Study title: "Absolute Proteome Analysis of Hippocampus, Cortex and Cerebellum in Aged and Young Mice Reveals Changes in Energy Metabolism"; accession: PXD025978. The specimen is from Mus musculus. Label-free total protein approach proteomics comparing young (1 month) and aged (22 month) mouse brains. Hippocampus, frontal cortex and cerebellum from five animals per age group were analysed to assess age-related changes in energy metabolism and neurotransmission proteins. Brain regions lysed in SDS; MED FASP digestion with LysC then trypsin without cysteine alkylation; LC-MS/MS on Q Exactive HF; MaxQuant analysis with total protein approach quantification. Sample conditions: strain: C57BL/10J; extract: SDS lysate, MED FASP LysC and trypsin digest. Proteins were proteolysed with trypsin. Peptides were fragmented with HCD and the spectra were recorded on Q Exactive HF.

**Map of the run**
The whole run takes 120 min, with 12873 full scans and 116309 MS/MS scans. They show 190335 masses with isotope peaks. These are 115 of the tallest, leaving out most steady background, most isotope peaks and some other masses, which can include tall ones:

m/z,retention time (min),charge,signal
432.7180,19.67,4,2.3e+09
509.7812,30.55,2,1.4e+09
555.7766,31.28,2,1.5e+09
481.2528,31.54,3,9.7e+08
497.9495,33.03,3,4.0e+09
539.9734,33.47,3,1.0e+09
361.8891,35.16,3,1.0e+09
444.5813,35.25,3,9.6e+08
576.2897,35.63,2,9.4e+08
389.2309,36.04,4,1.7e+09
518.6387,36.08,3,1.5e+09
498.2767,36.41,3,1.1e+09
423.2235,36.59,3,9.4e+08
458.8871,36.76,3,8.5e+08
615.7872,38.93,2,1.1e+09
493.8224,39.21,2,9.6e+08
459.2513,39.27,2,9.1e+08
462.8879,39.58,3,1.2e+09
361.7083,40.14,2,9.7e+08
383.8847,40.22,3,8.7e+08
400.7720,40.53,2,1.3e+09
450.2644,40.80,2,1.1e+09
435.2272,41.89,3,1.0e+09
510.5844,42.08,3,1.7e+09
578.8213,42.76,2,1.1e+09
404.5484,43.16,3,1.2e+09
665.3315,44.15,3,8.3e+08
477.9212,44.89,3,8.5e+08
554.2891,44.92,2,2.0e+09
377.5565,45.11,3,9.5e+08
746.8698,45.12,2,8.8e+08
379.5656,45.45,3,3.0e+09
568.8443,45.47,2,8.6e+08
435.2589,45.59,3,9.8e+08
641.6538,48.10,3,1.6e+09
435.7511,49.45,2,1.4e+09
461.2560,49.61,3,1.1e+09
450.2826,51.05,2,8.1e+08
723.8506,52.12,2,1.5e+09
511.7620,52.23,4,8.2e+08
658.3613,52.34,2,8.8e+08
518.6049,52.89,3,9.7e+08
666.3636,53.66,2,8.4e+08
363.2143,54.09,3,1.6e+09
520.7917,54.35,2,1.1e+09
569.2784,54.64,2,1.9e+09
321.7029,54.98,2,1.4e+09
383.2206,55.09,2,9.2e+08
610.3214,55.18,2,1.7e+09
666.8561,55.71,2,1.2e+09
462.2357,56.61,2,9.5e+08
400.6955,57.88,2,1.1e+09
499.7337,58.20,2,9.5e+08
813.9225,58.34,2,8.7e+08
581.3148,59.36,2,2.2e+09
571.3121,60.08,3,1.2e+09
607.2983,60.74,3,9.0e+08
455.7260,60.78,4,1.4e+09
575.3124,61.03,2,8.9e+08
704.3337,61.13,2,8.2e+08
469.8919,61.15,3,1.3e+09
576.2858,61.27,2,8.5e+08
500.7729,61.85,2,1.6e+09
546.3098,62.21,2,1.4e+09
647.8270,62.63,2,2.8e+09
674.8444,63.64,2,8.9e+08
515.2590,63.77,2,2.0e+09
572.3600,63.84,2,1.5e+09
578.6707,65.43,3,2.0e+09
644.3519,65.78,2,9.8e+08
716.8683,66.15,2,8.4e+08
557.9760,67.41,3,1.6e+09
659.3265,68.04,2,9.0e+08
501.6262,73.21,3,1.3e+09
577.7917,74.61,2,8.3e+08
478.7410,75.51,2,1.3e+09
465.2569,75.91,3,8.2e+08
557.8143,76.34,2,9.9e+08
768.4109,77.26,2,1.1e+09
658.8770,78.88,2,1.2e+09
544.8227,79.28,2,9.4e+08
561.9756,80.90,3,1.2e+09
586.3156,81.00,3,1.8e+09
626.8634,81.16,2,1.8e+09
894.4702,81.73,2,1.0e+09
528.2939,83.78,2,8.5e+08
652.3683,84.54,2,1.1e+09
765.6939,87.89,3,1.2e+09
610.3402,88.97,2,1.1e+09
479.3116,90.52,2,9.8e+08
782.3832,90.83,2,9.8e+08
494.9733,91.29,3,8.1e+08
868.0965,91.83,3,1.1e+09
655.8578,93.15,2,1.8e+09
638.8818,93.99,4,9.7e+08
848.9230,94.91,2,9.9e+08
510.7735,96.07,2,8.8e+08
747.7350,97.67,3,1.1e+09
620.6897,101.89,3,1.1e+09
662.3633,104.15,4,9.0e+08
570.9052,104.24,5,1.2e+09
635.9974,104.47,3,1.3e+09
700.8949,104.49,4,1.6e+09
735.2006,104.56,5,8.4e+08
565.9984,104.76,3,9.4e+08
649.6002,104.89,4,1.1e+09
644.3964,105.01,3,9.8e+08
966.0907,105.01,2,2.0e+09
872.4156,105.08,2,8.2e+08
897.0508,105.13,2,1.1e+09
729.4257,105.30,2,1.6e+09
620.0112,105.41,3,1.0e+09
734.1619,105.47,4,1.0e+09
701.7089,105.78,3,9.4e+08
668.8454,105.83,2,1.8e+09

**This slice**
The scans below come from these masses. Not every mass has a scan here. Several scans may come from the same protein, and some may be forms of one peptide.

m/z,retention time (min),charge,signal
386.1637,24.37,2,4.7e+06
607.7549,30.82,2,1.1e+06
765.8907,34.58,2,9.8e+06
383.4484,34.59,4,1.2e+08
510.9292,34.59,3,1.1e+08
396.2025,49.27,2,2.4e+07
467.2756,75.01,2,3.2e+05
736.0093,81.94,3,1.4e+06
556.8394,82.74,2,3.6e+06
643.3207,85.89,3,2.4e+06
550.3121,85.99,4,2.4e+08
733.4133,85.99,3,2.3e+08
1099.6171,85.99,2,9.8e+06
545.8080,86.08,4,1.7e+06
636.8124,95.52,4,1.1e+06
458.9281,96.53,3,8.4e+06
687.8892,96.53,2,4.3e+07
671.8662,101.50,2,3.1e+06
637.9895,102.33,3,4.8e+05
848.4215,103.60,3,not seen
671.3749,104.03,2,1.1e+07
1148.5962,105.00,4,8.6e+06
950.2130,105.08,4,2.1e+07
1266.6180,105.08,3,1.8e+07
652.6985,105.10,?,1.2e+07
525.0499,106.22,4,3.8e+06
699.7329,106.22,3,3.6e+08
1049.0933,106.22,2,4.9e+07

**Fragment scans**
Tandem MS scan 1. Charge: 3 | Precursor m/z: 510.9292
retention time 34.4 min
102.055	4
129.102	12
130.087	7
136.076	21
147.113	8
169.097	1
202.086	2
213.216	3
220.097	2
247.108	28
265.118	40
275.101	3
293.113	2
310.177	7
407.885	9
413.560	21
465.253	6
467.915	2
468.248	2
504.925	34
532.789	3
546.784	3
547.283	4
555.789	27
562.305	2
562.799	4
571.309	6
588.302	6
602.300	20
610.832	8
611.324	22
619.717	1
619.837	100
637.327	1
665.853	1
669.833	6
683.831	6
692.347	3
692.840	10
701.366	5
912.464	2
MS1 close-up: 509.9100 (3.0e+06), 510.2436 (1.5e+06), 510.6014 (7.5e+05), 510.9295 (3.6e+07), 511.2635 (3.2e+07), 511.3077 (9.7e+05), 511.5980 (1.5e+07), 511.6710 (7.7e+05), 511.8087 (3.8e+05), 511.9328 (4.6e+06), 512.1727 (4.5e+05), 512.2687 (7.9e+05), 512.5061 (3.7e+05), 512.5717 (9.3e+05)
Fragment matches: 147.113 y1; 310.177 y2; 571.309 y9++; 619.837 y10++; 413.560 y10+++; 701.366 y11++; 467.915 y11+++; 293.113 b2; 546.784 b9++; 692.840 b11++; 129.102 y1-H2O; 130.087 y1-NH3; 562.305 y9-H2O++; 562.799 y9-NH3++; 610.832 y10-H2O++; 611.324 y10-NH3++; 275.101 b2-H2O; 602.300 b10-H2O++; 683.831 b11-H2O++; 102.055 a1; 265.118 a2; 504.925 precursor-H2O+++; 169.097 internal PA; 136.076 immonium Y; 468.248 y11+++ isotope; 547.283 b9++ isotope
Proposed peptide: EYPAVRYRGEYK
Confidence: 0.99
Protein: Syntaxin-binding protein 1 (Stxbp1, O08599)

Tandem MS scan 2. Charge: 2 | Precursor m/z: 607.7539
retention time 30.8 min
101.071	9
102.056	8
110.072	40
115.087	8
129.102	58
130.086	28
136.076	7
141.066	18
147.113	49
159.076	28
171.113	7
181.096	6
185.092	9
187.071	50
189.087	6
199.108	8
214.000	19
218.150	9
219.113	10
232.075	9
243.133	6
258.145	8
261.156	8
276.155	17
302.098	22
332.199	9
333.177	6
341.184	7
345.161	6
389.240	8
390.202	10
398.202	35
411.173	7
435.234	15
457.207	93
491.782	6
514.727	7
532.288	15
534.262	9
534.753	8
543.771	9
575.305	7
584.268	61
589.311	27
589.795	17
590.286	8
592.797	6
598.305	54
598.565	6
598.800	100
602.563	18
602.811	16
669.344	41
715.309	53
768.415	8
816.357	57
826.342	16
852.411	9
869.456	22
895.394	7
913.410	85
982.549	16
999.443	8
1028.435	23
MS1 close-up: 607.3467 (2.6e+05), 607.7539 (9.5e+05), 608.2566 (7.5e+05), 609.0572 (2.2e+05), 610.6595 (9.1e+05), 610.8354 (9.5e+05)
Fragment matches: 147.113 y1; 341.184 y3; 398.202 y4; 584.268 y6; 715.309 y7; 816.357 y8; 913.410 y9; 457.207 y9++; 1028.435 y10; 514.727 y10++; 187.071 b2; 302.098 b3; 129.102 y1-H2O; 130.086 y1-NH3; 895.394 y9-H2O; 159.076 a2; 171.113 internal PT-CO; 181.096 internal PT-H2O; 199.108 internal PT; 102.056 immonium E
Proposed peptide: ADDPTMGEGPD[Dehydrated]K
Confidence: 0.85
Protein: Syntaxin-binding protein 1 (Stxbp1, O08599)

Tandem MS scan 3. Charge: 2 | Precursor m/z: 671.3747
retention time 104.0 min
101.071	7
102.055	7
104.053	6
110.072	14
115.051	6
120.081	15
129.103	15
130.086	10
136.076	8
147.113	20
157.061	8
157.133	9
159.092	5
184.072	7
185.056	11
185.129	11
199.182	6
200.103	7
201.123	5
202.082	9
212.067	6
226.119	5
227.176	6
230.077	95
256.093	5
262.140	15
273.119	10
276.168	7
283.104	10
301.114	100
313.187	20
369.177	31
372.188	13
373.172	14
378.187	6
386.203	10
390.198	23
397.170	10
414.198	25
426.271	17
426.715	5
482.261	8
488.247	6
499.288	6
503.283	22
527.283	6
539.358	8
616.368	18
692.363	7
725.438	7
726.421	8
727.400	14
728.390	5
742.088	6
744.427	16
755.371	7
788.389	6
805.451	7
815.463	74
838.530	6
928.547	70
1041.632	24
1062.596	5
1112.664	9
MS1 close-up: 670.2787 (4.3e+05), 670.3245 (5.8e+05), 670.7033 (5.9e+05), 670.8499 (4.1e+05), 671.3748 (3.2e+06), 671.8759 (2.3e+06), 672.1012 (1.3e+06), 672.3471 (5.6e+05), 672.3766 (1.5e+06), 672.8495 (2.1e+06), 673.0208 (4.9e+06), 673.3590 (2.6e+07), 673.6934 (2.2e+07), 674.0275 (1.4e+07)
Fragment matches: 147.113 y1; 262.140 y2; 390.198 y3; 503.283 y4; 616.368 y5; 744.427 y6; 815.463 y7; 928.547 y8; 1041.632 y9; 1112.664 y10; 230.077 b2; 301.114 b3; 414.198 b4; 527.283 b5; 129.103 y1-H2O; 130.086 y1-NH3; 372.188 y3-H2O; 373.172 y3-NH3; 726.421 y6-H2O; 727.400 y6-NH3; 212.067 b2-H2O; 283.104 b3-H2O; 397.170 b4-NH3; 1062.596 b10-H2O; 202.082 a2; 273.119 a3; 386.203 a4; 499.288 a5; 157.133 internal AL-CO; 185.129 internal AL; 199.182 internal LL-CO; 200.103 internal AQ; 227.176 internal LL; 313.187 internal LAQ; 426.271 internal LLAQ; 101.071 immonium Q
Proposed peptide: DNALLAQLIQDK
Confidence: 0.99
Protein: Syntaxin-binding protein 1 (Stxbp1, O08599)

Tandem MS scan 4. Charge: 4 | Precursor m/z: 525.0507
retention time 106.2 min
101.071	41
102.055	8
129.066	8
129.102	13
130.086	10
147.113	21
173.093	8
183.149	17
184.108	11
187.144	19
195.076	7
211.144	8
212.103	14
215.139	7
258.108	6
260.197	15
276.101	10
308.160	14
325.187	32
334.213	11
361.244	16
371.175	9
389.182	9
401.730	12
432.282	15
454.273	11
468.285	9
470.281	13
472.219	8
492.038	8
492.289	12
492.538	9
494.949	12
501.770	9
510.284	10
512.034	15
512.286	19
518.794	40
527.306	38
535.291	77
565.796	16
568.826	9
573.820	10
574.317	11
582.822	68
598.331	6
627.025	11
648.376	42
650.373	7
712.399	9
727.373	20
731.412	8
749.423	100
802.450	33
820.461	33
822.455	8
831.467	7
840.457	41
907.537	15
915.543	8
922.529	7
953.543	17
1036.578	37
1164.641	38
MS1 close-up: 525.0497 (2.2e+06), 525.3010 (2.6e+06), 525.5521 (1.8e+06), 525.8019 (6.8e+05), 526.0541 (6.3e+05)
Fragment matches: 147.113 y1; 260.197 y2; 361.244 y3; 432.282 y4; 535.291 y5; 648.376 y6; 749.423 y7; 820.461 y8; 212.103 b2; 325.187 b3; 907.537 b8; 454.273 b8++; 1036.578 b9; 518.794 b9++; 1164.641 b10; 582.822 b10++; 129.102 y1-H2O; 130.086 y1-NH3; 731.412 y7-H2O; 802.450 y8-H2O; 401.730 y8-H2O++; 915.543 y9-H2O; 195.076 b2-NH3; 308.160 b3-NH3; 510.284 b9-NH3++; 573.820 b10-H2O++; 184.108 a2; 173.093 internal AT; 183.149 internal PI-CO; 187.144 internal TL-CO; 211.144 internal PI; 215.139 internal TL; 258.108 internal EQ; 276.101 internal CAT; 101.071 immonium Q; 102.055 immonium E; 574.317 b10-H2O++ isotope
Proposed peptide: NPILERLAEQIATLCATLK
Confidence: 0.99
Protein: Syntaxin-binding protein 1 (Stxbp1, O08599)

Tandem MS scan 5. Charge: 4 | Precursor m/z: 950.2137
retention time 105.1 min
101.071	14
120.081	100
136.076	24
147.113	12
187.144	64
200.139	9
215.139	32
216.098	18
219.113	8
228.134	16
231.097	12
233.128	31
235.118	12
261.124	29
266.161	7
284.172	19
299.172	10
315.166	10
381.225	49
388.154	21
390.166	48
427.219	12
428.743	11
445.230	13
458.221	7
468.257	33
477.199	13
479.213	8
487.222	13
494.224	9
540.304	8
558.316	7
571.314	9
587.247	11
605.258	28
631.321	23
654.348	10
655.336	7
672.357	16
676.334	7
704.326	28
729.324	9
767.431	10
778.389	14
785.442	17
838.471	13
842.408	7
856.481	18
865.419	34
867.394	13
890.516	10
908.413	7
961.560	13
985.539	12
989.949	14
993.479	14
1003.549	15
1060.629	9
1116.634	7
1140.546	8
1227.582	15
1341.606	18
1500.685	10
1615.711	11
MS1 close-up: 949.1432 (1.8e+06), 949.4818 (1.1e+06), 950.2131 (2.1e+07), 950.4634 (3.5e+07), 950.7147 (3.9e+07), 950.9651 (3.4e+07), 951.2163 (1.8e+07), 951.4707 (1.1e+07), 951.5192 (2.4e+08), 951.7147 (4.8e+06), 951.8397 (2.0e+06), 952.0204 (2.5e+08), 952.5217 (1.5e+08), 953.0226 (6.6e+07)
Fragment matches: 147.113 y1; 284.172 y2; 381.225 y3; 468.257 y4; 631.321 y5; 778.389 y6; 865.419 y7; 993.479 y8; 1140.546 y9; 1227.582 y10; 1500.685 y13; 1615.711 y14; 908.413 y16++; 989.949 y17++; 1341.606 y23++; 215.139 b2; 445.230 b4; 558.316 b5; 672.357 b6; 785.442 b7; 856.481 b8; 1003.549 b9; 1116.634 b10; 266.161 y2-H2O; 427.219 b4-H2O; 540.304 b5-H2O; 654.348 b6-H2O; 655.336 b6-NH3; 767.431 b7-H2O; 838.471 b8-H2O; 985.539 b9-H2O; 187.144 a2; 200.139 internal IN-CO; 216.098 internal SQ; 219.113 internal AF; 228.134 internal IN; 231.097 internal TE; 233.128 internal PY-CO; 235.118 internal PH; 261.124 internal PY; 299.172 internal NIA; 315.166 internal SQV; 390.166 internal PYE; 477.199 internal PYES; 479.213 internal YSLD; 605.258 internal PYESQ; 704.326 internal PYESQV; 101.071 immonium Q; 120.081 immonium F; 136.076 immonium Y
Proposed peptide: TLTEINIAFLPYESQVYSLDSADSFQSFYSPHK
Confidence: 0.99
Protein: Syntaxin-binding protein 1 (Stxbp1, O08599)

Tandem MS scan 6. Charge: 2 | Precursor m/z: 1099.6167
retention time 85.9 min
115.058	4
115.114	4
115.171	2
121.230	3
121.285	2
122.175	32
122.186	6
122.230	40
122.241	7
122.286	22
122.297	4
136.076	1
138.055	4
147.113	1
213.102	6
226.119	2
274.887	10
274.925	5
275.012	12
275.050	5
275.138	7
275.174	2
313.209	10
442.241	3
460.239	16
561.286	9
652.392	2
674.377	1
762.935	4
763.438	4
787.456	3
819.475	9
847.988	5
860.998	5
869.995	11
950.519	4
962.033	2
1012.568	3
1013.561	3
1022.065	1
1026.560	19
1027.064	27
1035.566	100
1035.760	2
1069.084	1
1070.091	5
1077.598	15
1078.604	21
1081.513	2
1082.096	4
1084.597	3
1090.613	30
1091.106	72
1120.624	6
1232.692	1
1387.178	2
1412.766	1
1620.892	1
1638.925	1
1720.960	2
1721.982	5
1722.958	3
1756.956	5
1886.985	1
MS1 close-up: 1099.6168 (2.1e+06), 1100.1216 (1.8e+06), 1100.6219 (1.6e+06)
Fragment matches: 147.113 y1; 460.239 y4; 561.286 y5; 674.377 y6; 787.456 y7; 950.519 y8; 1120.624 y10; 1756.956 y16; 313.209 b2; 652.392 b5; 1078.604 b9; 762.935 b13++; 819.475 b14++; 869.995 b15++; 962.033 b17++; 1026.560 b18++; 1012.568 y18-H2O++; 1620.892 b14-NH3; 1720.960 b15-H2O; 1721.982 b15-NH3; 860.998 b15-H2O++; 1090.613 precursor-H2O++; 1091.106 precursor-NH3++; 136.076 immonium Y; 763.438 b13++ isotope; 1027.064 b18++ isotope
Proposed peptide: RREPLPSLEAVYLITPSEK
Confidence: 0.99
Protein: Syntaxin-binding protein 1 (Stxbp1, O08599)

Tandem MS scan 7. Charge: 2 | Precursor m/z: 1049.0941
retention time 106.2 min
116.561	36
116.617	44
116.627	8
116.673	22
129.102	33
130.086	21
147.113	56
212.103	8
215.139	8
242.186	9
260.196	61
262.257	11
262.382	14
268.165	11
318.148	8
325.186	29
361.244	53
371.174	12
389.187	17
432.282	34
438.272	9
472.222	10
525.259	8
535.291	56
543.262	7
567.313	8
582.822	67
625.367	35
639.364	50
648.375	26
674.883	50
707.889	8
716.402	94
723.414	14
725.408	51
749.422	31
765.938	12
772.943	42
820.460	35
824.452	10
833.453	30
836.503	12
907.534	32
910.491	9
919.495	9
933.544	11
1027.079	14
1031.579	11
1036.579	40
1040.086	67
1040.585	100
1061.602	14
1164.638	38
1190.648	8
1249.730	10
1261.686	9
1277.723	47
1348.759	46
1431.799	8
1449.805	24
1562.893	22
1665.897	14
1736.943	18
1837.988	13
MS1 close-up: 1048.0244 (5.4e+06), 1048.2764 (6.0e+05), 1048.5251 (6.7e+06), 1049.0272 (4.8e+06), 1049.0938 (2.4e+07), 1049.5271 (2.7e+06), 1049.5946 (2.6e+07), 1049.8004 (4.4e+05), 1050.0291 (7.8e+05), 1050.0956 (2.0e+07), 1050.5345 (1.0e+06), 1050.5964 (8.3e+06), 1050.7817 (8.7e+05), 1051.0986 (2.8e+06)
Same neutral mass as scan 4, in a different charge state and at about the same time. The peaks in common include scan 4's y1, y2, y3, y4, y5, y6, y7 and y8.
Fragment matches: 147.113 y1; 260.196 y2; 361.244 y3; 432.282 y4; 535.291 y5; 648.375 y6; 749.422 y7; 820.460 y8; 933.544 y9; 1061.602 y10; 1190.648 y11; 1261.686 y12; 765.938 y14++; 212.103 b2; 325.186 b3; 438.272 b4; 567.313 b5; 723.414 b6; 836.503 b7; 907.534 b8; 1036.579 b9; 1164.638 b10; 582.822 b10++; 1277.723 b11; 639.364 b11++; 1348.759 b12; 674.883 b12++; 1449.805 b13; 725.408 b13++; 1562.893 b14; 1665.897 b15; 833.453 b15++; 1736.943 b16; 1837.988 b17; 919.495 b17++; 129.102 y1-H2O; 130.086 y1-NH3; 242.186 y2-H2O; 1431.799 b13-H2O; 716.402 b13-H2O++; 772.943 b14-H2O++; 824.452 b15-H2O++; 910.491 b17-H2O++; 1249.730 a11; 1040.086 precursor-H2O++; 1040.585 precursor-NH3++; 215.139 internal TL; 318.148 internal TLC; 389.187 internal ATLC
Proposed peptide: NPILERLAEQIATLCATLK
Confidence: 0.99
Protein: Syntaxin-binding protein 1 (Stxbp1, O08599)

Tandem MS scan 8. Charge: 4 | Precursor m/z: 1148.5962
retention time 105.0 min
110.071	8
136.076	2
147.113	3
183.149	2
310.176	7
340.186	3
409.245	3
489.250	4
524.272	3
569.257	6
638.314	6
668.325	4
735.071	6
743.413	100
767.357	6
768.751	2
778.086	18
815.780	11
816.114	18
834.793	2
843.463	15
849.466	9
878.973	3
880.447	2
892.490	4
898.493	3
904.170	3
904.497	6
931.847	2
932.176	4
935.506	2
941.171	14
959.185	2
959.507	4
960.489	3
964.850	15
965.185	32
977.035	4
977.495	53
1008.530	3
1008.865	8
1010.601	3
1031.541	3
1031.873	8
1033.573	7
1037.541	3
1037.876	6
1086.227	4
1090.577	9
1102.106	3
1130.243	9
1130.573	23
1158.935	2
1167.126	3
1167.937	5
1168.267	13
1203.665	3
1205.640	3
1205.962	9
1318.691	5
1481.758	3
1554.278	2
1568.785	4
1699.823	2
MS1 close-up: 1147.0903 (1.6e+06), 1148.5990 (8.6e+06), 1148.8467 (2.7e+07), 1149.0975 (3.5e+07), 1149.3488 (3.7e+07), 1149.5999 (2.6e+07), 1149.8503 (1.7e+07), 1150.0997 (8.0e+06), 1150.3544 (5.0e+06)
Fragment matches: 147.113 y1; 310.176 y2; 409.245 y3; 524.272 y4; 638.314 y5; 767.357 y6; 880.447 y7; 977.495 y8; 489.250 y8++; 1090.577 y9; 1203.665 y10; 1318.691 y11; 1481.758 y12; 1568.785 y13; 1699.823 y14; 1130.573 y19++; 1010.601 b9; 743.413 b13++; 878.973 b16++; 977.035 b18++; 1033.573 b19++; 1102.106 b20++; 735.071 b20+++; 778.086 b21+++; 815.780 b22+++; 849.466 b23+++; 898.493 b24+++; 941.171 b25+++; 964.850 b26+++; 1008.530 b27+++; 1037.541 b28+++; 1130.243 b30+++; 1167.937 b31+++; 1205.640 b32+++; 340.186 internal PIE; 569.257 internal PIEND; 668.325 internal PIENDV; 110.071 immonium H; 136.076 immonium Y; 816.114 b22+++ isotope; 965.185 b26+++ isotope; 1008.865 b27+++ isotope; 1037.876 b28+++ isotope; 1168.267 b31+++ isotope
Proposed peptide: ARSQLLILDRGFDPSSPVLHELTFQAMSYDLLPIENDVYK
Confidence: 0.99
Protein: Syntaxin-binding protein 1 (Stxbp1, O08599)

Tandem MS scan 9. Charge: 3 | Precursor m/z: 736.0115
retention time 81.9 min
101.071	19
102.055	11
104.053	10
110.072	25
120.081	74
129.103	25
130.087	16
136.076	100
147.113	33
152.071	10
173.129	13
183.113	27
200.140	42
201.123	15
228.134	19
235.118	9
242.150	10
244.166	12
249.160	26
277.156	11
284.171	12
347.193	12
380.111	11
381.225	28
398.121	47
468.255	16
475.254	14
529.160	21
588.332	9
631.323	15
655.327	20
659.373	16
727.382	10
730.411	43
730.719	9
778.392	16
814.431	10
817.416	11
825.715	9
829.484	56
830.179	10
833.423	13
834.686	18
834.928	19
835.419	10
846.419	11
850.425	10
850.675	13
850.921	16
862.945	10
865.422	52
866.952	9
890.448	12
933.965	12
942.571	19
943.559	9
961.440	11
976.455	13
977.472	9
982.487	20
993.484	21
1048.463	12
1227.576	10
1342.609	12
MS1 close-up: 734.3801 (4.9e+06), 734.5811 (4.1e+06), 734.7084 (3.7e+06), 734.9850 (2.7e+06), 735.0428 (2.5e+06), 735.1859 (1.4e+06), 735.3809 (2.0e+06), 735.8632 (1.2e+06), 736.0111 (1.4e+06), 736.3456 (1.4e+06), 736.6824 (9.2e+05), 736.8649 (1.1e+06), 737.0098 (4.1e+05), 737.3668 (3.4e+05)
Relative to scan 5, this peptide measures about 1591.81 Da lighter. The peaks in common include that scan's y2, y3, y4, y5, y6, y7, y8 and y10.
Fragment matches: 147.113 y1; 284.171 y2; 381.225 y3; 468.255 y4; 631.323 y5; 778.392 y6; 865.422 y7; 993.484 y8; 1227.576 y10; 1342.609 y11; 228.134 b2; 129.103 y1-H2O; 130.087 y1-NH3; 976.455 y8-NH3; 961.440 b9-H2O; 1048.463 b10-H2O; 101.071 a1; 200.140 a2; 173.129 internal SL-CO; 183.113 internal SL-H2O; 201.123 internal SL; 235.118 internal PH; 110.072 immonium H; 120.081 immonium F; 136.076 immonium Y
Proposed peptide: QVYSLDSADSFQSFYSPHK
Confidence: 0.99
Protein: Syntaxin-binding protein 1 (Stxbp1, O08599)

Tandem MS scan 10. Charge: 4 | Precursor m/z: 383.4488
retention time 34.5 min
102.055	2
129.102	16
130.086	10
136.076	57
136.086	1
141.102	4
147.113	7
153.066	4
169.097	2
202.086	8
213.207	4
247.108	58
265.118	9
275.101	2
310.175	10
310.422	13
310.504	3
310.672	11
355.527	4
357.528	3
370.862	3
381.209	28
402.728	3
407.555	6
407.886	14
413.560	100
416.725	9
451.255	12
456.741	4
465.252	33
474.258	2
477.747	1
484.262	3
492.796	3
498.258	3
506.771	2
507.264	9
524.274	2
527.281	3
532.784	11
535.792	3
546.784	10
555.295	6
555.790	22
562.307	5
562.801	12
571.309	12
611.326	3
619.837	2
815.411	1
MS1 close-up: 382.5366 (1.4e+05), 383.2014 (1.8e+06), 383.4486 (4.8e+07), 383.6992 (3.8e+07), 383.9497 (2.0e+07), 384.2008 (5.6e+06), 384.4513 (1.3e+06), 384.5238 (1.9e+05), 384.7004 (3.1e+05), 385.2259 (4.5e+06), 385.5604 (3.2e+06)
Same neutral mass as scan 1, in a different charge state and at about the same time. The peaks in common include that scan's b9++, y1, y2, y9++, y10++ and y10+++.
Fragment matches: 147.113 y1; 310.175 y2; 815.411 y6; 535.792 y8++; 357.528 y8+++; 571.309 y9++; 381.209 y9+++; 619.837 y10++; 413.560 y10+++; 310.422 y10++++; 546.784 b9++; 129.102 y1-H2O; 130.086 y1-NH3; 477.747 y7-NH3++; 527.281 y8-NH3++; 562.307 y9-H2O++; 562.801 y9-NH3++; 611.326 y10-NH3++; 275.101 b2-H2O; 102.055 a1; 265.118 a2; 141.102 internal PA-CO; 169.097 internal PA; 136.076 immonium Y; 310.672 y10++++ isotope
Proposed peptide: EYPAVRYRGEYK
Confidence: 0.99
Protein: Syntaxin-binding protein 1 (Stxbp1, O08599)

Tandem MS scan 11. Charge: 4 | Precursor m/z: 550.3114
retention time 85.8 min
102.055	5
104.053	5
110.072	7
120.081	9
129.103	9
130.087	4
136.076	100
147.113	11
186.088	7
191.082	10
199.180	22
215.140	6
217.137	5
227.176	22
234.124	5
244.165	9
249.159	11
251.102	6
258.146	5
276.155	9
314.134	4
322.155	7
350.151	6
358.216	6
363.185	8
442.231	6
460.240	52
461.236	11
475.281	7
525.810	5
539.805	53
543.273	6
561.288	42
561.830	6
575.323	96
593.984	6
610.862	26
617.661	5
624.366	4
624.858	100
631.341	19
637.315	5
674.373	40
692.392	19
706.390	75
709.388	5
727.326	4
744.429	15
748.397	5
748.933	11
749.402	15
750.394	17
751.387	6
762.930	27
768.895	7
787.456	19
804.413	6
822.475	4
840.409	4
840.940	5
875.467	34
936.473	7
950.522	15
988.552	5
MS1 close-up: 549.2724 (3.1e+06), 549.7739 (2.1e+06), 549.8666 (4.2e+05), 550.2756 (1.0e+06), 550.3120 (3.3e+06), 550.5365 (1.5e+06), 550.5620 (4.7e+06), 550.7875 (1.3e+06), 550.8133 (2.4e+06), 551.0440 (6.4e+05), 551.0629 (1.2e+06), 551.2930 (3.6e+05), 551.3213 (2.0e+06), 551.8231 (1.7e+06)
The same neutral mass as scan 6, in a different charge state and at about the same time. Shared peaks include that scan's b13++, y1, y4, y5, y6, y7 and y8.
Fragment matches: 147.113 y1; 276.155 y2; 363.185 y3; 460.240 y4; 561.288 y5; 674.373 y6; 787.456 y7; 950.522 y8; 475.281 b8++; 539.805 b9++; 575.323 b10++; 624.858 b11++; 706.390 b12++; 762.930 b13++; 129.103 y1-H2O; 130.087 y1-NH3; 258.146 y2-H2O; 442.231 y4-H2O; 543.273 y5-H2O; 199.180 internal LI-CO; 215.140 internal IT; 227.176 internal LI; 314.134 internal PSE; 102.055 immonium E; 136.076 immonium Y
Proposed peptide: RREPLPSLEAVYLITPSEK
Confidence: 0.99
Protein: Syntaxin-binding protein 1 (Stxbp1, O08599)

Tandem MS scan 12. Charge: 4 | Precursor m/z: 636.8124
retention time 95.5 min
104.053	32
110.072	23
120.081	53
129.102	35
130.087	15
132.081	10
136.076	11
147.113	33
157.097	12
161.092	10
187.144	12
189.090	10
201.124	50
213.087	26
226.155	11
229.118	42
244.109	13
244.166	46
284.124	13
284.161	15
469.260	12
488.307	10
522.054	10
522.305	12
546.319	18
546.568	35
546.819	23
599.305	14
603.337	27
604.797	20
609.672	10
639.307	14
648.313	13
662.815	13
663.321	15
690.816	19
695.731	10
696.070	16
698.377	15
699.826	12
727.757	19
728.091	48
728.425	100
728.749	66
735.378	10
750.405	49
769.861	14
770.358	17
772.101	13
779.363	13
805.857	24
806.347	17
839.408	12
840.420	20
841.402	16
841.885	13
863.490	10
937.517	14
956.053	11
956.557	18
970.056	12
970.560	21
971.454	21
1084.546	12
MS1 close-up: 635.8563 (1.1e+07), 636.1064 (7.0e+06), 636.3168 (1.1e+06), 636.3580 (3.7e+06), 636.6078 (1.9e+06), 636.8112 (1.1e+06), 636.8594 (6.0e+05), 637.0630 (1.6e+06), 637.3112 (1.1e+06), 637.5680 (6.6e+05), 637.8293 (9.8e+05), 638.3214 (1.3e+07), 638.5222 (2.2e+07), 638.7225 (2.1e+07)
Fragment matches: 147.113 y1; 488.307 y4; 603.337 y5; 750.405 y6; 863.490 y7; 599.305 b5; 698.377 b6; 604.797 b10++; 648.313 b11++; 805.857 b14++; 971.454 b17++; 129.102 y1-H2O; 130.087 y1-NH3; 841.402 y15-H2O++; 841.885 y15-NH3++; 639.307 b11-H2O++; 690.816 b12-H2O++; 284.124 internal PDA; 110.072 immonium H; 120.081 immonium F; 136.076 immonium Y
Proposed peptide: YRAAHVFFTDSCPDALFN[Deamidated]ELVK
Confidence: 0.98
Protein: Syntaxin-binding protein 1 (Stxbp1, O08599)

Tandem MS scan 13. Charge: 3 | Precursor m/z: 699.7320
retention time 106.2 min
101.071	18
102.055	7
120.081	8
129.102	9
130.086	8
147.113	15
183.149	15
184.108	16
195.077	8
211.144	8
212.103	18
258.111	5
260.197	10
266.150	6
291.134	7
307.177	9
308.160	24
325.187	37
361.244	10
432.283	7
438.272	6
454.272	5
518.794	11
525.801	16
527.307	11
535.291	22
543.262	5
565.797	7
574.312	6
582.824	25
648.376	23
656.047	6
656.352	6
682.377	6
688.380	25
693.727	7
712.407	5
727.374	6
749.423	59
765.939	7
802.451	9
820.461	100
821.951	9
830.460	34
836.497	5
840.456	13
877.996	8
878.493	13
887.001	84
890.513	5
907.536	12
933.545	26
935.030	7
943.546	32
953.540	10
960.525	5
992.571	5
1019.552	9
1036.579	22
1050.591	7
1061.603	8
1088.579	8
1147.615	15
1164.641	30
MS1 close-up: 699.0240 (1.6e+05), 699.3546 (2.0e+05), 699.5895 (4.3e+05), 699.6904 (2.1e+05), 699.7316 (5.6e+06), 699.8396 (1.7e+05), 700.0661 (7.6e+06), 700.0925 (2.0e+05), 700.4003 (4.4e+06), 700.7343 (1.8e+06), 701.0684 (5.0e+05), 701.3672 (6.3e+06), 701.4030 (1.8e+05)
The same neutral mass as scan 4, at another charge and at about the same time. Shared peaks include scan 4's y1, y2, y3, y4, y5, y6, y7 and y8.
Fragment matches: 147.113 y1; 260.197 y2; 361.244 y3; 432.283 y4; 535.291 y5; 648.376 y6; 749.423 y7; 820.461 y8; 933.545 y9; 1061.603 y10; 765.939 y14++; 830.460 y15++; 887.001 y16++; 943.546 y17++; 212.103 b2; 325.187 b3; 438.272 b4; 836.497 b7; 907.536 b8; 454.272 b8++; 1036.579 b9; 518.794 b9++; 1164.641 b10; 582.824 b10++; 129.102 y1-H2O; 130.086 y1-NH3; 802.451 y8-H2O; 821.951 y15-NH3++; 877.996 y16-H2O++; 878.493 y16-NH3++; 935.030 y17-NH3++; 195.077 b2-NH3; 307.177 b3-H2O; 308.160 b3-NH3; 890.513 b8-NH3; 1019.552 b9-NH3; 1147.615 b10-NH3; 574.312 b10-NH3++; 184.108 a2; 693.727 precursor-H2O+++; 183.149 internal PI-CO; 211.144 internal PI; 258.111 internal EQ; 101.071 immonium Q; 102.055 immonium E
Proposed peptide: NPILERLAEQIATLCATLK
Confidence: 0.99
Protein: Syntaxin-binding protein 1 (Stxbp1, O08599)

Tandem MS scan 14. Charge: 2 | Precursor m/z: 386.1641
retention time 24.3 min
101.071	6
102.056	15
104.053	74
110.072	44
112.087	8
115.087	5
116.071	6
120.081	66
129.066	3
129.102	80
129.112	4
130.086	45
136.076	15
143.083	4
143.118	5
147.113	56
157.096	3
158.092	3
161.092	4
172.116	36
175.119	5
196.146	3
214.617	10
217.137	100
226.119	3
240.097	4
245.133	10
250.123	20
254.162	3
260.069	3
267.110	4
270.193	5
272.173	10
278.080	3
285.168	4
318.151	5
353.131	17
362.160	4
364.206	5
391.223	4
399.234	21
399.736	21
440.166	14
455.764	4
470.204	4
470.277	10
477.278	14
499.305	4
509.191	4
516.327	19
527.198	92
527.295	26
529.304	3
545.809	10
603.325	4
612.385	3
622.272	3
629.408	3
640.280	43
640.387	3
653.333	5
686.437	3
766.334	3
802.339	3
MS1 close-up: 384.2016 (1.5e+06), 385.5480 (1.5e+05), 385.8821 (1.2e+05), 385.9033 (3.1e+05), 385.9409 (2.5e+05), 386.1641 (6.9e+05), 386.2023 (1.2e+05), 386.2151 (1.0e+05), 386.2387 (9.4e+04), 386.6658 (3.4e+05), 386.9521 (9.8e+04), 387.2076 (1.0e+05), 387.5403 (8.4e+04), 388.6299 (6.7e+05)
Fragment matches: 147.113 y1; 250.123 y2; 353.131 y3; 440.166 y4; 527.198 y5; 640.280 y6; 245.133 b2; 129.102 y1-H2O; 130.086 y1-NH3; 509.191 y5-H2O; 622.272 y6-H2O; 217.137 a2; 260.069 internal SSC-H2O; 278.080 internal SSC; 104.053 immonium M
Proposed peptide: MLSSCCK
Confidence: 0.99
Protein: Syntaxin-binding protein 1 (Stxbp1, O08599)

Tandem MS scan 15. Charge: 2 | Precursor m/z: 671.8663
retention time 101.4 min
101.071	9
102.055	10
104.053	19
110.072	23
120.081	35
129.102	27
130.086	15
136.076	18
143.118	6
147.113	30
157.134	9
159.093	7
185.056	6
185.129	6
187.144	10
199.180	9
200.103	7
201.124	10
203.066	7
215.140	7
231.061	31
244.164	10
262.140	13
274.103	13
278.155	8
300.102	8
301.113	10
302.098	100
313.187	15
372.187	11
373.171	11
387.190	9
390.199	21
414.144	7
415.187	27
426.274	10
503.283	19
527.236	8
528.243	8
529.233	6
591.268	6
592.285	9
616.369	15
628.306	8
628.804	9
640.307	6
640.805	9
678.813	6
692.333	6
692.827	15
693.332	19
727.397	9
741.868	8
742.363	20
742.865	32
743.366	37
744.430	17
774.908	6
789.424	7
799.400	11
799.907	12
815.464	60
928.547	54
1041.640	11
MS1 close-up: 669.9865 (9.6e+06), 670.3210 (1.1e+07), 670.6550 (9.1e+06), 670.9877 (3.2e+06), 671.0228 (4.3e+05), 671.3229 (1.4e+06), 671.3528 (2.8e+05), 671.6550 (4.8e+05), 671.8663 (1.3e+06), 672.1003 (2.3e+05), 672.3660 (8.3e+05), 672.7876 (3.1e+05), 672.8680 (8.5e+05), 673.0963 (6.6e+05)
Compared with scan 3, this peptide measures about 0.98 Da heavier. Recurring here: that scan's y2, y3, y4, y5, y6, y7, y8 and y9. Moved by the same mass: scan 3's b2 to 231.061, b3 to 302.098, b4 to 415.187.
Fragment matches: 147.113 y1; 262.140 y2; 390.199 y3; 503.283 y4; 616.369 y5; 744.430 y6; 815.464 y7; 928.547 y8; 1041.640 y9; 231.061 b2; 302.098 b3; 415.187 b4; 129.102 y1-H2O; 130.086 y1-NH3; 372.187 y3-H2O; 373.171 y3-NH3; 727.397 y6-NH3; 203.066 a2; 274.103 a3; 387.190 a4; 157.134 internal AL-CO; 185.129 internal AL; 200.103 internal AQ; 313.187 internal LAQ; 426.274 internal LLAQ; 101.071 immonium Q
Proposed peptide: DN[Deamidated]ALLAQLIQDK
Confidence: 0.98
Protein: Syntaxin-binding protein 1 (Stxbp1, O08599)

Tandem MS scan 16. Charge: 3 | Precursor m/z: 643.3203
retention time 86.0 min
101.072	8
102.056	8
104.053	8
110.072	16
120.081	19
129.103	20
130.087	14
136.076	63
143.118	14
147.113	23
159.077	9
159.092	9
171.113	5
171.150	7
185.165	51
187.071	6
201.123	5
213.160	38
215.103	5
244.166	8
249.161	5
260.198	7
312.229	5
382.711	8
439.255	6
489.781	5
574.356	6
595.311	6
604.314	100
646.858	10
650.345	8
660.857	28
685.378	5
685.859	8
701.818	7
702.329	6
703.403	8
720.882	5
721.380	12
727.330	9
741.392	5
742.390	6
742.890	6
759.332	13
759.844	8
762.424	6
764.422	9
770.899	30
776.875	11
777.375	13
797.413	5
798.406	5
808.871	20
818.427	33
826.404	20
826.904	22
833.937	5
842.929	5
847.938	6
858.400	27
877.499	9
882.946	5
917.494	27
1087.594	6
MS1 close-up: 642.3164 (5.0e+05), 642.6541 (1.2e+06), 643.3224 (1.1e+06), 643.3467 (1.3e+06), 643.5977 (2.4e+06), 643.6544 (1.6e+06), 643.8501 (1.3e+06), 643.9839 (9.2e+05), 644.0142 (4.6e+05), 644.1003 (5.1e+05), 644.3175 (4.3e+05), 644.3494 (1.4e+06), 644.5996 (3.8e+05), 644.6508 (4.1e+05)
Fragment matches: 147.113 y1; 701.818 y12++; 759.332 y13++; 808.871 y14++; 858.400 y15++; 213.160 b2; 312.229 b3; 129.103 y1-H2O; 130.087 y1-NH3; 727.330 y13-CH4SO++; 826.404 y15-CH4SO++; 185.165 a2; 101.072 immonium Q; 104.053 immonium M; 826.904 y15-CH4SO++ isotope
Proposed peptide: VLVVDQLSM[Oxidation]RMLSSCCK
Confidence: 0.50
Other contenders: VLVVDQLSMRM[Oxidation]LSSCCK (prob. 0.40)
Same sequence; the site is what is uncertain.
Protein: Syntaxin-binding protein 1 (Stxbp1, O08599)

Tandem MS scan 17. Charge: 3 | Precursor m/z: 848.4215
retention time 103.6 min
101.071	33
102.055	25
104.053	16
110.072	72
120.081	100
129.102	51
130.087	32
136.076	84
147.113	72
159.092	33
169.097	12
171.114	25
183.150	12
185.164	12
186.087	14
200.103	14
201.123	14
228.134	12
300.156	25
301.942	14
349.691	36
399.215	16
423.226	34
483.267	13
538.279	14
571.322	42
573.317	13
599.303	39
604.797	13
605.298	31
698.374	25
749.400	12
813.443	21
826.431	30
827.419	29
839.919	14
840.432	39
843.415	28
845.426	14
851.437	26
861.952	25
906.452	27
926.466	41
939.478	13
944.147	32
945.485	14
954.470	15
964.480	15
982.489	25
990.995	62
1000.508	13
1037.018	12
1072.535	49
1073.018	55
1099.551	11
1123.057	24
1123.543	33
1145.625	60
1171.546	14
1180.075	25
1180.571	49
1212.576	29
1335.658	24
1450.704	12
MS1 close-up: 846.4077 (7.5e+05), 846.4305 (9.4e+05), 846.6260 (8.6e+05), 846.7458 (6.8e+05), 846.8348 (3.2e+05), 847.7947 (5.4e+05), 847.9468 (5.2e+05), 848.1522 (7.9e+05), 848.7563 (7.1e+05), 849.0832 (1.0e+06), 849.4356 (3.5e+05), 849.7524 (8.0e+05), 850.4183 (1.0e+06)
Against scan 12, this peptide measures about 0.98 Da lighter. The peaks in common include scan 12's b5, b6, b10++ and y1.
Fragment matches: 147.113 y1; 1145.625 y10; 573.317 y10++; 1335.658 y12; 1450.704 y13; 599.303 b5; 300.156 b5++; 698.374 b6; 349.691 b6++; 423.226 b7++; 604.797 b10++; 129.102 y1-H2O; 130.087 y1-NH3; 538.279 b9-H2O++; 102.055 immonium E; 110.072 immonium H; 120.081 immonium F; 136.076 immonium Y
Proposed peptide: YRAAHVFFTDSCPDALFNELVK
Confidence: 0.90
Protein: Syntaxin-binding protein 1 (Stxbp1, O08599)

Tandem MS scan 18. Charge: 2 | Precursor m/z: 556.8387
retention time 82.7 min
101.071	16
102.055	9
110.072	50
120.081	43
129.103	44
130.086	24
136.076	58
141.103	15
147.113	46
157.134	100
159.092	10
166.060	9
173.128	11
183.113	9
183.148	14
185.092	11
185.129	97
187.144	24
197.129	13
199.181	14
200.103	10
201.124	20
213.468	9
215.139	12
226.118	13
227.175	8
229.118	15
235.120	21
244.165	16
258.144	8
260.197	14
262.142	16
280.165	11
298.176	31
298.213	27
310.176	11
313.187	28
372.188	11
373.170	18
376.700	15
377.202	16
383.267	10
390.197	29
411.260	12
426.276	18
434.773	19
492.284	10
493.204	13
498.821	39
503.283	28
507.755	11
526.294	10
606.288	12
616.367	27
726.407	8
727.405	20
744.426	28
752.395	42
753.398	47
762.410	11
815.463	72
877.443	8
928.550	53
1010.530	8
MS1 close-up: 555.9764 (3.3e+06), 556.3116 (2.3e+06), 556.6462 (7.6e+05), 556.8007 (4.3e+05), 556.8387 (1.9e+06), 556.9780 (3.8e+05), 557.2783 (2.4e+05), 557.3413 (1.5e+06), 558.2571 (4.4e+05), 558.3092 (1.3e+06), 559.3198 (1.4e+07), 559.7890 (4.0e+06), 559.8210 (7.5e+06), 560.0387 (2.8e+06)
Against scan 3, this peptide measures about 229.07 Da lighter. The peaks in common include that scan's y1, y2, y3, y4, y5, y6, y7 and y8. Shifted by that mass: scan 3's b4 to 185.129 (b2 here), b5 to 298.213 (b3 here).
Fragment matches: 147.113 y1; 262.142 y2; 390.197 y3; 503.283 y4; 616.367 y5; 744.426 y6; 815.463 y7; 928.550 y8; 185.129 b2; 298.213 b3; 129.103 y1-H2O; 130.086 y1-NH3; 372.188 y3-H2O; 373.170 y3-NH3; 727.405 y6-NH3; 157.134 a2; 199.181 internal LL-CO; 200.103 internal AQ; 227.175 internal LL; 313.187 internal LAQ; 101.071 immonium Q
Proposed peptide: ALLAQLIQDK
Confidence: 0.99
Protein: Syntaxin-binding protein 1 (Stxbp1, O08599)

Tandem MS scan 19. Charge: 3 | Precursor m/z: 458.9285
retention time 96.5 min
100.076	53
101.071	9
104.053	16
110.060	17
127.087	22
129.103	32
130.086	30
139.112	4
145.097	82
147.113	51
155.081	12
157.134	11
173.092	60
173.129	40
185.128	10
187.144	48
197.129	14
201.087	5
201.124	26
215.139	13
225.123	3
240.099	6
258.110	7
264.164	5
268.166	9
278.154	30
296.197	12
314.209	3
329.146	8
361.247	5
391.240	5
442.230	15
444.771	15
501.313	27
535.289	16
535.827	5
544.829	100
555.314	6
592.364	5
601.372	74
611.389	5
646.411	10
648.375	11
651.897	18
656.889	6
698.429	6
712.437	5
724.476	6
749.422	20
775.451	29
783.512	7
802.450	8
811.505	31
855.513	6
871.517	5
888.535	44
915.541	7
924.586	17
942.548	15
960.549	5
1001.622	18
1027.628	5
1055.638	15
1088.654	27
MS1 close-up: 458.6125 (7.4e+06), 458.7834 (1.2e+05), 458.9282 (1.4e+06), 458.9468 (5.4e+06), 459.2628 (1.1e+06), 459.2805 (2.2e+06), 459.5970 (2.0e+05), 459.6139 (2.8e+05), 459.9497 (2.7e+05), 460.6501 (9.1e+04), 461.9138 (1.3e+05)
Compared with scan 7, the neutral mass is about 722.41 Da lighter. Shared peaks include scan 7's y1, y3, y5, y6 and y7. Shifted by that mass: scan 7's b8 to 185.128 (b2 here), b10 to 442.230 (b4 here), b11 to 555.314 (b5 here).
Fragment matches: 147.113 y1; 361.247 y3; 535.289 y5; 648.375 y6; 749.422 y7; 185.128 b2; 442.230 b4; 555.314 b5; 129.103 y1-H2O; 130.086 y1-NH3; 802.450 y8-H2O; 915.541 y9-H2O; 157.134 a2; 101.071 immonium Q
Proposed peptide: LAEQIATLCATLK
Confidence: 0.99
Protein: Syntaxin-binding protein 1 (Stxbp1, O08599)
Probably mixed in: ATLSLLERVLMK (3+, m/z 458.61): 173.092 b2; 278.154 y2; 391.240 y3; 646.411 y5; 775.451 y6; 888.535 y7; 1001.622 y8; 1088.654 y9

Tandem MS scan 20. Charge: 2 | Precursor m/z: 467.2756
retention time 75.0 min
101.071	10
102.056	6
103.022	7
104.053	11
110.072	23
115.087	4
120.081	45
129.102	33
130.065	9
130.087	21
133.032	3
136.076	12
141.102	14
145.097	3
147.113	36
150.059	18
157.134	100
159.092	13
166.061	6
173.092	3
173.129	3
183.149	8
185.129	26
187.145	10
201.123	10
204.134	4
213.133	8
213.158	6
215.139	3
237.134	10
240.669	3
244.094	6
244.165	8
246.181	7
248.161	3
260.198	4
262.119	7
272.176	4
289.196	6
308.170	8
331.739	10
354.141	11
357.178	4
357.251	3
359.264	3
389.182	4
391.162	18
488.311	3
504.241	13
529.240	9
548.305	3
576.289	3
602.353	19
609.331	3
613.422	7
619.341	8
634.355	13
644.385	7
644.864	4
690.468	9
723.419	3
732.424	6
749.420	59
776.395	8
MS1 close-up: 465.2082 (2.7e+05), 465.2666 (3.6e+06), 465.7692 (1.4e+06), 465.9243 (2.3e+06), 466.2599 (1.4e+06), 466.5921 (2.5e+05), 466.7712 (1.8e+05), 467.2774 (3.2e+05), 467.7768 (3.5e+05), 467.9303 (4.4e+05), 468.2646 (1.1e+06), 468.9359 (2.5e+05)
Fragment matches: 147.113 y1; 246.181 y2; 359.264 y3; 488.311 y4; 602.353 y5; 749.420 y6; 185.129 b2; 129.102 y1-H2O; 130.087 y1-NH3; 157.134 a2; 213.158 internal LV; 244.094 internal NE; 262.119 internal FN; 357.178 internal NEL; 391.162 internal FNE; 102.056 immonium E; 120.081 immonium F
Proposed peptide: ALFNELVK
Confidence: 0.99
Protein: Syntaxin-binding protein 1 (Stxbp1, O08599)

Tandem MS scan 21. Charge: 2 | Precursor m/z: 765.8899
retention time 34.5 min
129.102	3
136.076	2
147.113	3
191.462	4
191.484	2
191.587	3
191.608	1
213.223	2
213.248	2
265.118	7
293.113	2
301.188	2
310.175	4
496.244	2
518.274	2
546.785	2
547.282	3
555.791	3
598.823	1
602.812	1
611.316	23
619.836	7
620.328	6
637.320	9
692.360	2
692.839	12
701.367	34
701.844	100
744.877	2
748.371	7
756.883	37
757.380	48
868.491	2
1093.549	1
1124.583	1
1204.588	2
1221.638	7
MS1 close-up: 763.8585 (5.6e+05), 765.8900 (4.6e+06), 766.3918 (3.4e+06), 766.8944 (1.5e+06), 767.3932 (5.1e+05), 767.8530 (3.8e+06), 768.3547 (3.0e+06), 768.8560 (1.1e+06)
The same neutral mass as scan 1, in a different charge state and at about the same time. The peaks in common include scan 1's b2, b9++, b11++, y1, y2, y10++ and y11++.
Fragment matches: 147.113 y1; 310.175 y2; 496.244 y4; 619.836 y10++; 701.367 y11++; 293.113 b2; 518.274 b8++; 546.785 b9++; 692.839 b11++; 129.102 y1-H2O; 1124.583 y9-NH3; 1221.638 y10-NH3; 692.360 y11-H2O++; 1204.588 b10-NH3; 265.118 a2; 756.883 precursor-H2O++; 757.380 precursor-NH3++; 136.076 immonium Y; 547.282 b9++ isotope
Proposed peptide: EYPAVRYRGEYK
Confidence: 0.99
Protein: Syntaxin-binding protein 1 (Stxbp1, O08599)

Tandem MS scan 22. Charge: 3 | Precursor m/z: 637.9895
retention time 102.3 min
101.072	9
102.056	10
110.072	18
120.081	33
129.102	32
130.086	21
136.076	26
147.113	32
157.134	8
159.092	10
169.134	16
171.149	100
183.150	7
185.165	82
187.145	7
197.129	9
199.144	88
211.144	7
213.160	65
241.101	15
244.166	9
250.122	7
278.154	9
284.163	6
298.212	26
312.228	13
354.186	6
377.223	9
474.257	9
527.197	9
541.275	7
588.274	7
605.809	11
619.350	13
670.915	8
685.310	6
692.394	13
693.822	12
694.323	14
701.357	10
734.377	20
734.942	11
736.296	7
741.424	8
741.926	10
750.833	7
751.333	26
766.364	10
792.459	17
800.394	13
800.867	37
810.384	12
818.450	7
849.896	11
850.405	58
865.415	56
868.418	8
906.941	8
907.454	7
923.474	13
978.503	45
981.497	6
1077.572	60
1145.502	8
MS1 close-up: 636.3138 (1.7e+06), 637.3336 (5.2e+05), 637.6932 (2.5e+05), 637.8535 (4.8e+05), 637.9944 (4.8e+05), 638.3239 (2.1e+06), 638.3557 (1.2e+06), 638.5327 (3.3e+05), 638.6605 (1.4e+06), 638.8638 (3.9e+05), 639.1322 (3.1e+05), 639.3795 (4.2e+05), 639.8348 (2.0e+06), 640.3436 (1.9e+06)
Relative to scan 14, this peptide measures about 1140.63 Da heavier. Shared peaks include scan 14's y1, y2 and y5.
Fragment matches: 147.113 y1; 250.122 y2; 527.197 y5; 1145.502 y10; 693.822 y12++; 751.333 y13++; 800.867 y14++; 850.405 y15++; 906.941 y16++; 213.160 b2; 312.228 b3; 129.102 y1-H2O; 130.086 y1-NH3; 685.310 y12-NH3++; 185.165 a2; 101.072 immonium Q; 694.323 y12++ isotope
Proposed peptide: VLVVDQLSMRMLSSCCK
Confidence: 0.99
Protein: Syntaxin-binding protein 1 (Stxbp1, O08599)
Probably mixed in: VVVLMDLEVMK (2+, m/z 638.36): 199.144 b2; 278.154 y2; 298.212 b3; 377.223 y3; 619.350 y5; 734.377 y6; 865.415 y7; 978.503 y8; 1077.572 y9

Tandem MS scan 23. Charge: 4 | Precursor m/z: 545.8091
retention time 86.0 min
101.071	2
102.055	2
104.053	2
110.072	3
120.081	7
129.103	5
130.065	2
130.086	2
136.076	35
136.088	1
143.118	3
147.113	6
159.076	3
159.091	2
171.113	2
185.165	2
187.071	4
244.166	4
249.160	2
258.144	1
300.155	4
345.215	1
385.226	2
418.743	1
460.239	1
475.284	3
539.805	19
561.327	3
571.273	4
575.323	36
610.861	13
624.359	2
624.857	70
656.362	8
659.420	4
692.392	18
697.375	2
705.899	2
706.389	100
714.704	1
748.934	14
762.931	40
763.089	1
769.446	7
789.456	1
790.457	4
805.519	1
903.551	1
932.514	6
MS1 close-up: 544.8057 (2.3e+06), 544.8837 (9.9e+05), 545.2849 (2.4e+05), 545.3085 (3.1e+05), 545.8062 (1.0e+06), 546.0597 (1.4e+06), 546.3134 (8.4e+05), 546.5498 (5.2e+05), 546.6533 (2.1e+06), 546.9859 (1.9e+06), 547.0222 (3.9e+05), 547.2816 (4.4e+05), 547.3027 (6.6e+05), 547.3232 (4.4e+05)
Compared with scan 11, this peptide measures about 18.01 Da lighter. The peaks in common include scan 11's b8++, b9++, b10++, b11++, b12++, b13++, y1 and y4. Moved by the same mass: that scan's y6 to 656.362, y7 to 769.446, y8 to 932.514.
Fragment matches: 147.113 y1; 460.239 y4; 656.362 y6; 769.446 y7; 385.226 y7++; 932.514 y8; 418.743 b7++; 475.284 b8++; 539.805 b9++; 575.323 b10++; 624.857 b11++; 706.389 b12++; 762.931 b13++; 129.103 y1-H2O; 130.086 y1-NH3; 258.144 y2-H2O; 143.118 internal AV-CO; 171.113 internal AV; 300.155 internal EAV; 102.055 immonium E; 136.076 immonium Y
Proposed peptide: RREPLPSLEAVYLIT[Dehydrated]PSEK
Confidence: 0.80
Protein: Syntaxin-binding protein 1 (Stxbp1, O08599), if the peptide is right

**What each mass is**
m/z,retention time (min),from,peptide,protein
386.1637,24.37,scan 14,MLSSCCK,Stxbp1
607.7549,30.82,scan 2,ADDPTMGEGPD[Dehydrated]K,Stxbp1
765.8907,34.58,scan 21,EYPAVRYRGEYK,Stxbp1
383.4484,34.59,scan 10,EYPAVRYRGEYK,Stxbp1
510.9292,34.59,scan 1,EYPAVRYRGEYK,Stxbp1
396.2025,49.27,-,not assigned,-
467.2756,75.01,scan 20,ALFNELVK,Stxbp1
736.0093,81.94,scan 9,QVYSLDSADSFQSFYSPHK,Stxbp1
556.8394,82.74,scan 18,ALLAQLIQDK,Stxbp1
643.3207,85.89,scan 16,VLVVDQLSM[Oxidation]RMLSSCCK (site uncertain),Stxbp1
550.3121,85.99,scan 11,RREPLPSLEAVYLITPSEK,Stxbp1
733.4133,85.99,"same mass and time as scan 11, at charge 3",RREPLPSLEAVYLITPSEK,Stxbp1
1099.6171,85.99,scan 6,RREPLPSLEAVYLITPSEK,Stxbp1
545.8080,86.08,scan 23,RREPLPSLEAVYLIT[Dehydrated]PSEK (uncertain),"Stxbp1, if the peptide is right"
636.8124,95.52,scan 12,YRAAHVFFTDSCPDALFN[Deamidated]ELVK,Stxbp1
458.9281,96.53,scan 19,LAEQIATLCATLK,Stxbp1
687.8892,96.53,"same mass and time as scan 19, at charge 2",LAEQIATLCATLK,Stxbp1
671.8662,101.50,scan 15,DN[Deamidated]ALLAQLIQDK,Stxbp1
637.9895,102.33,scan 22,VLVVDQLSMRMLSSCCK,Stxbp1
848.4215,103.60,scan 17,YRAAHVFFTDSCPDALFNELVK,Stxbp1
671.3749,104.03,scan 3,DNALLAQLIQDK,Stxbp1
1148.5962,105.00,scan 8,ARSQLLILDRGFDPSSPVLHELTFQAMSYDLLPIENDVYK,Stxbp1
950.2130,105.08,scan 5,TLTEINIAFLPYESQVYSLDSADSFQSFYSPHK,Stxbp1
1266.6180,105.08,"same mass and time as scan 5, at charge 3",TLTEINIAFLPYESQVYSLDSADSFQSFYSPHK,Stxbp1
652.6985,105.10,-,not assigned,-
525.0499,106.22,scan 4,NPILERLAEQIATLCATLK,Stxbp1
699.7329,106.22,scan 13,NPILERLAEQIATLCATLK,Stxbp1
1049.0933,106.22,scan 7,NPILERLAEQIATLCATLK,Stxbp1

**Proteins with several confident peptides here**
- Scans 1, 2, 3, 4, 5, 6, 7, 8, 9, 10, 11, 12, 13, 14, 15, 16, 17, 18, 19, 20, 21 and 22: 14 peptides of Syntaxin-binding protein 1 (Stxbp1, O08599). These scans cover residues 30-46, 64-82, 99-120, 129-161, 166-208 and 214-265 of its 594 residues. Scan 23 may belong here too.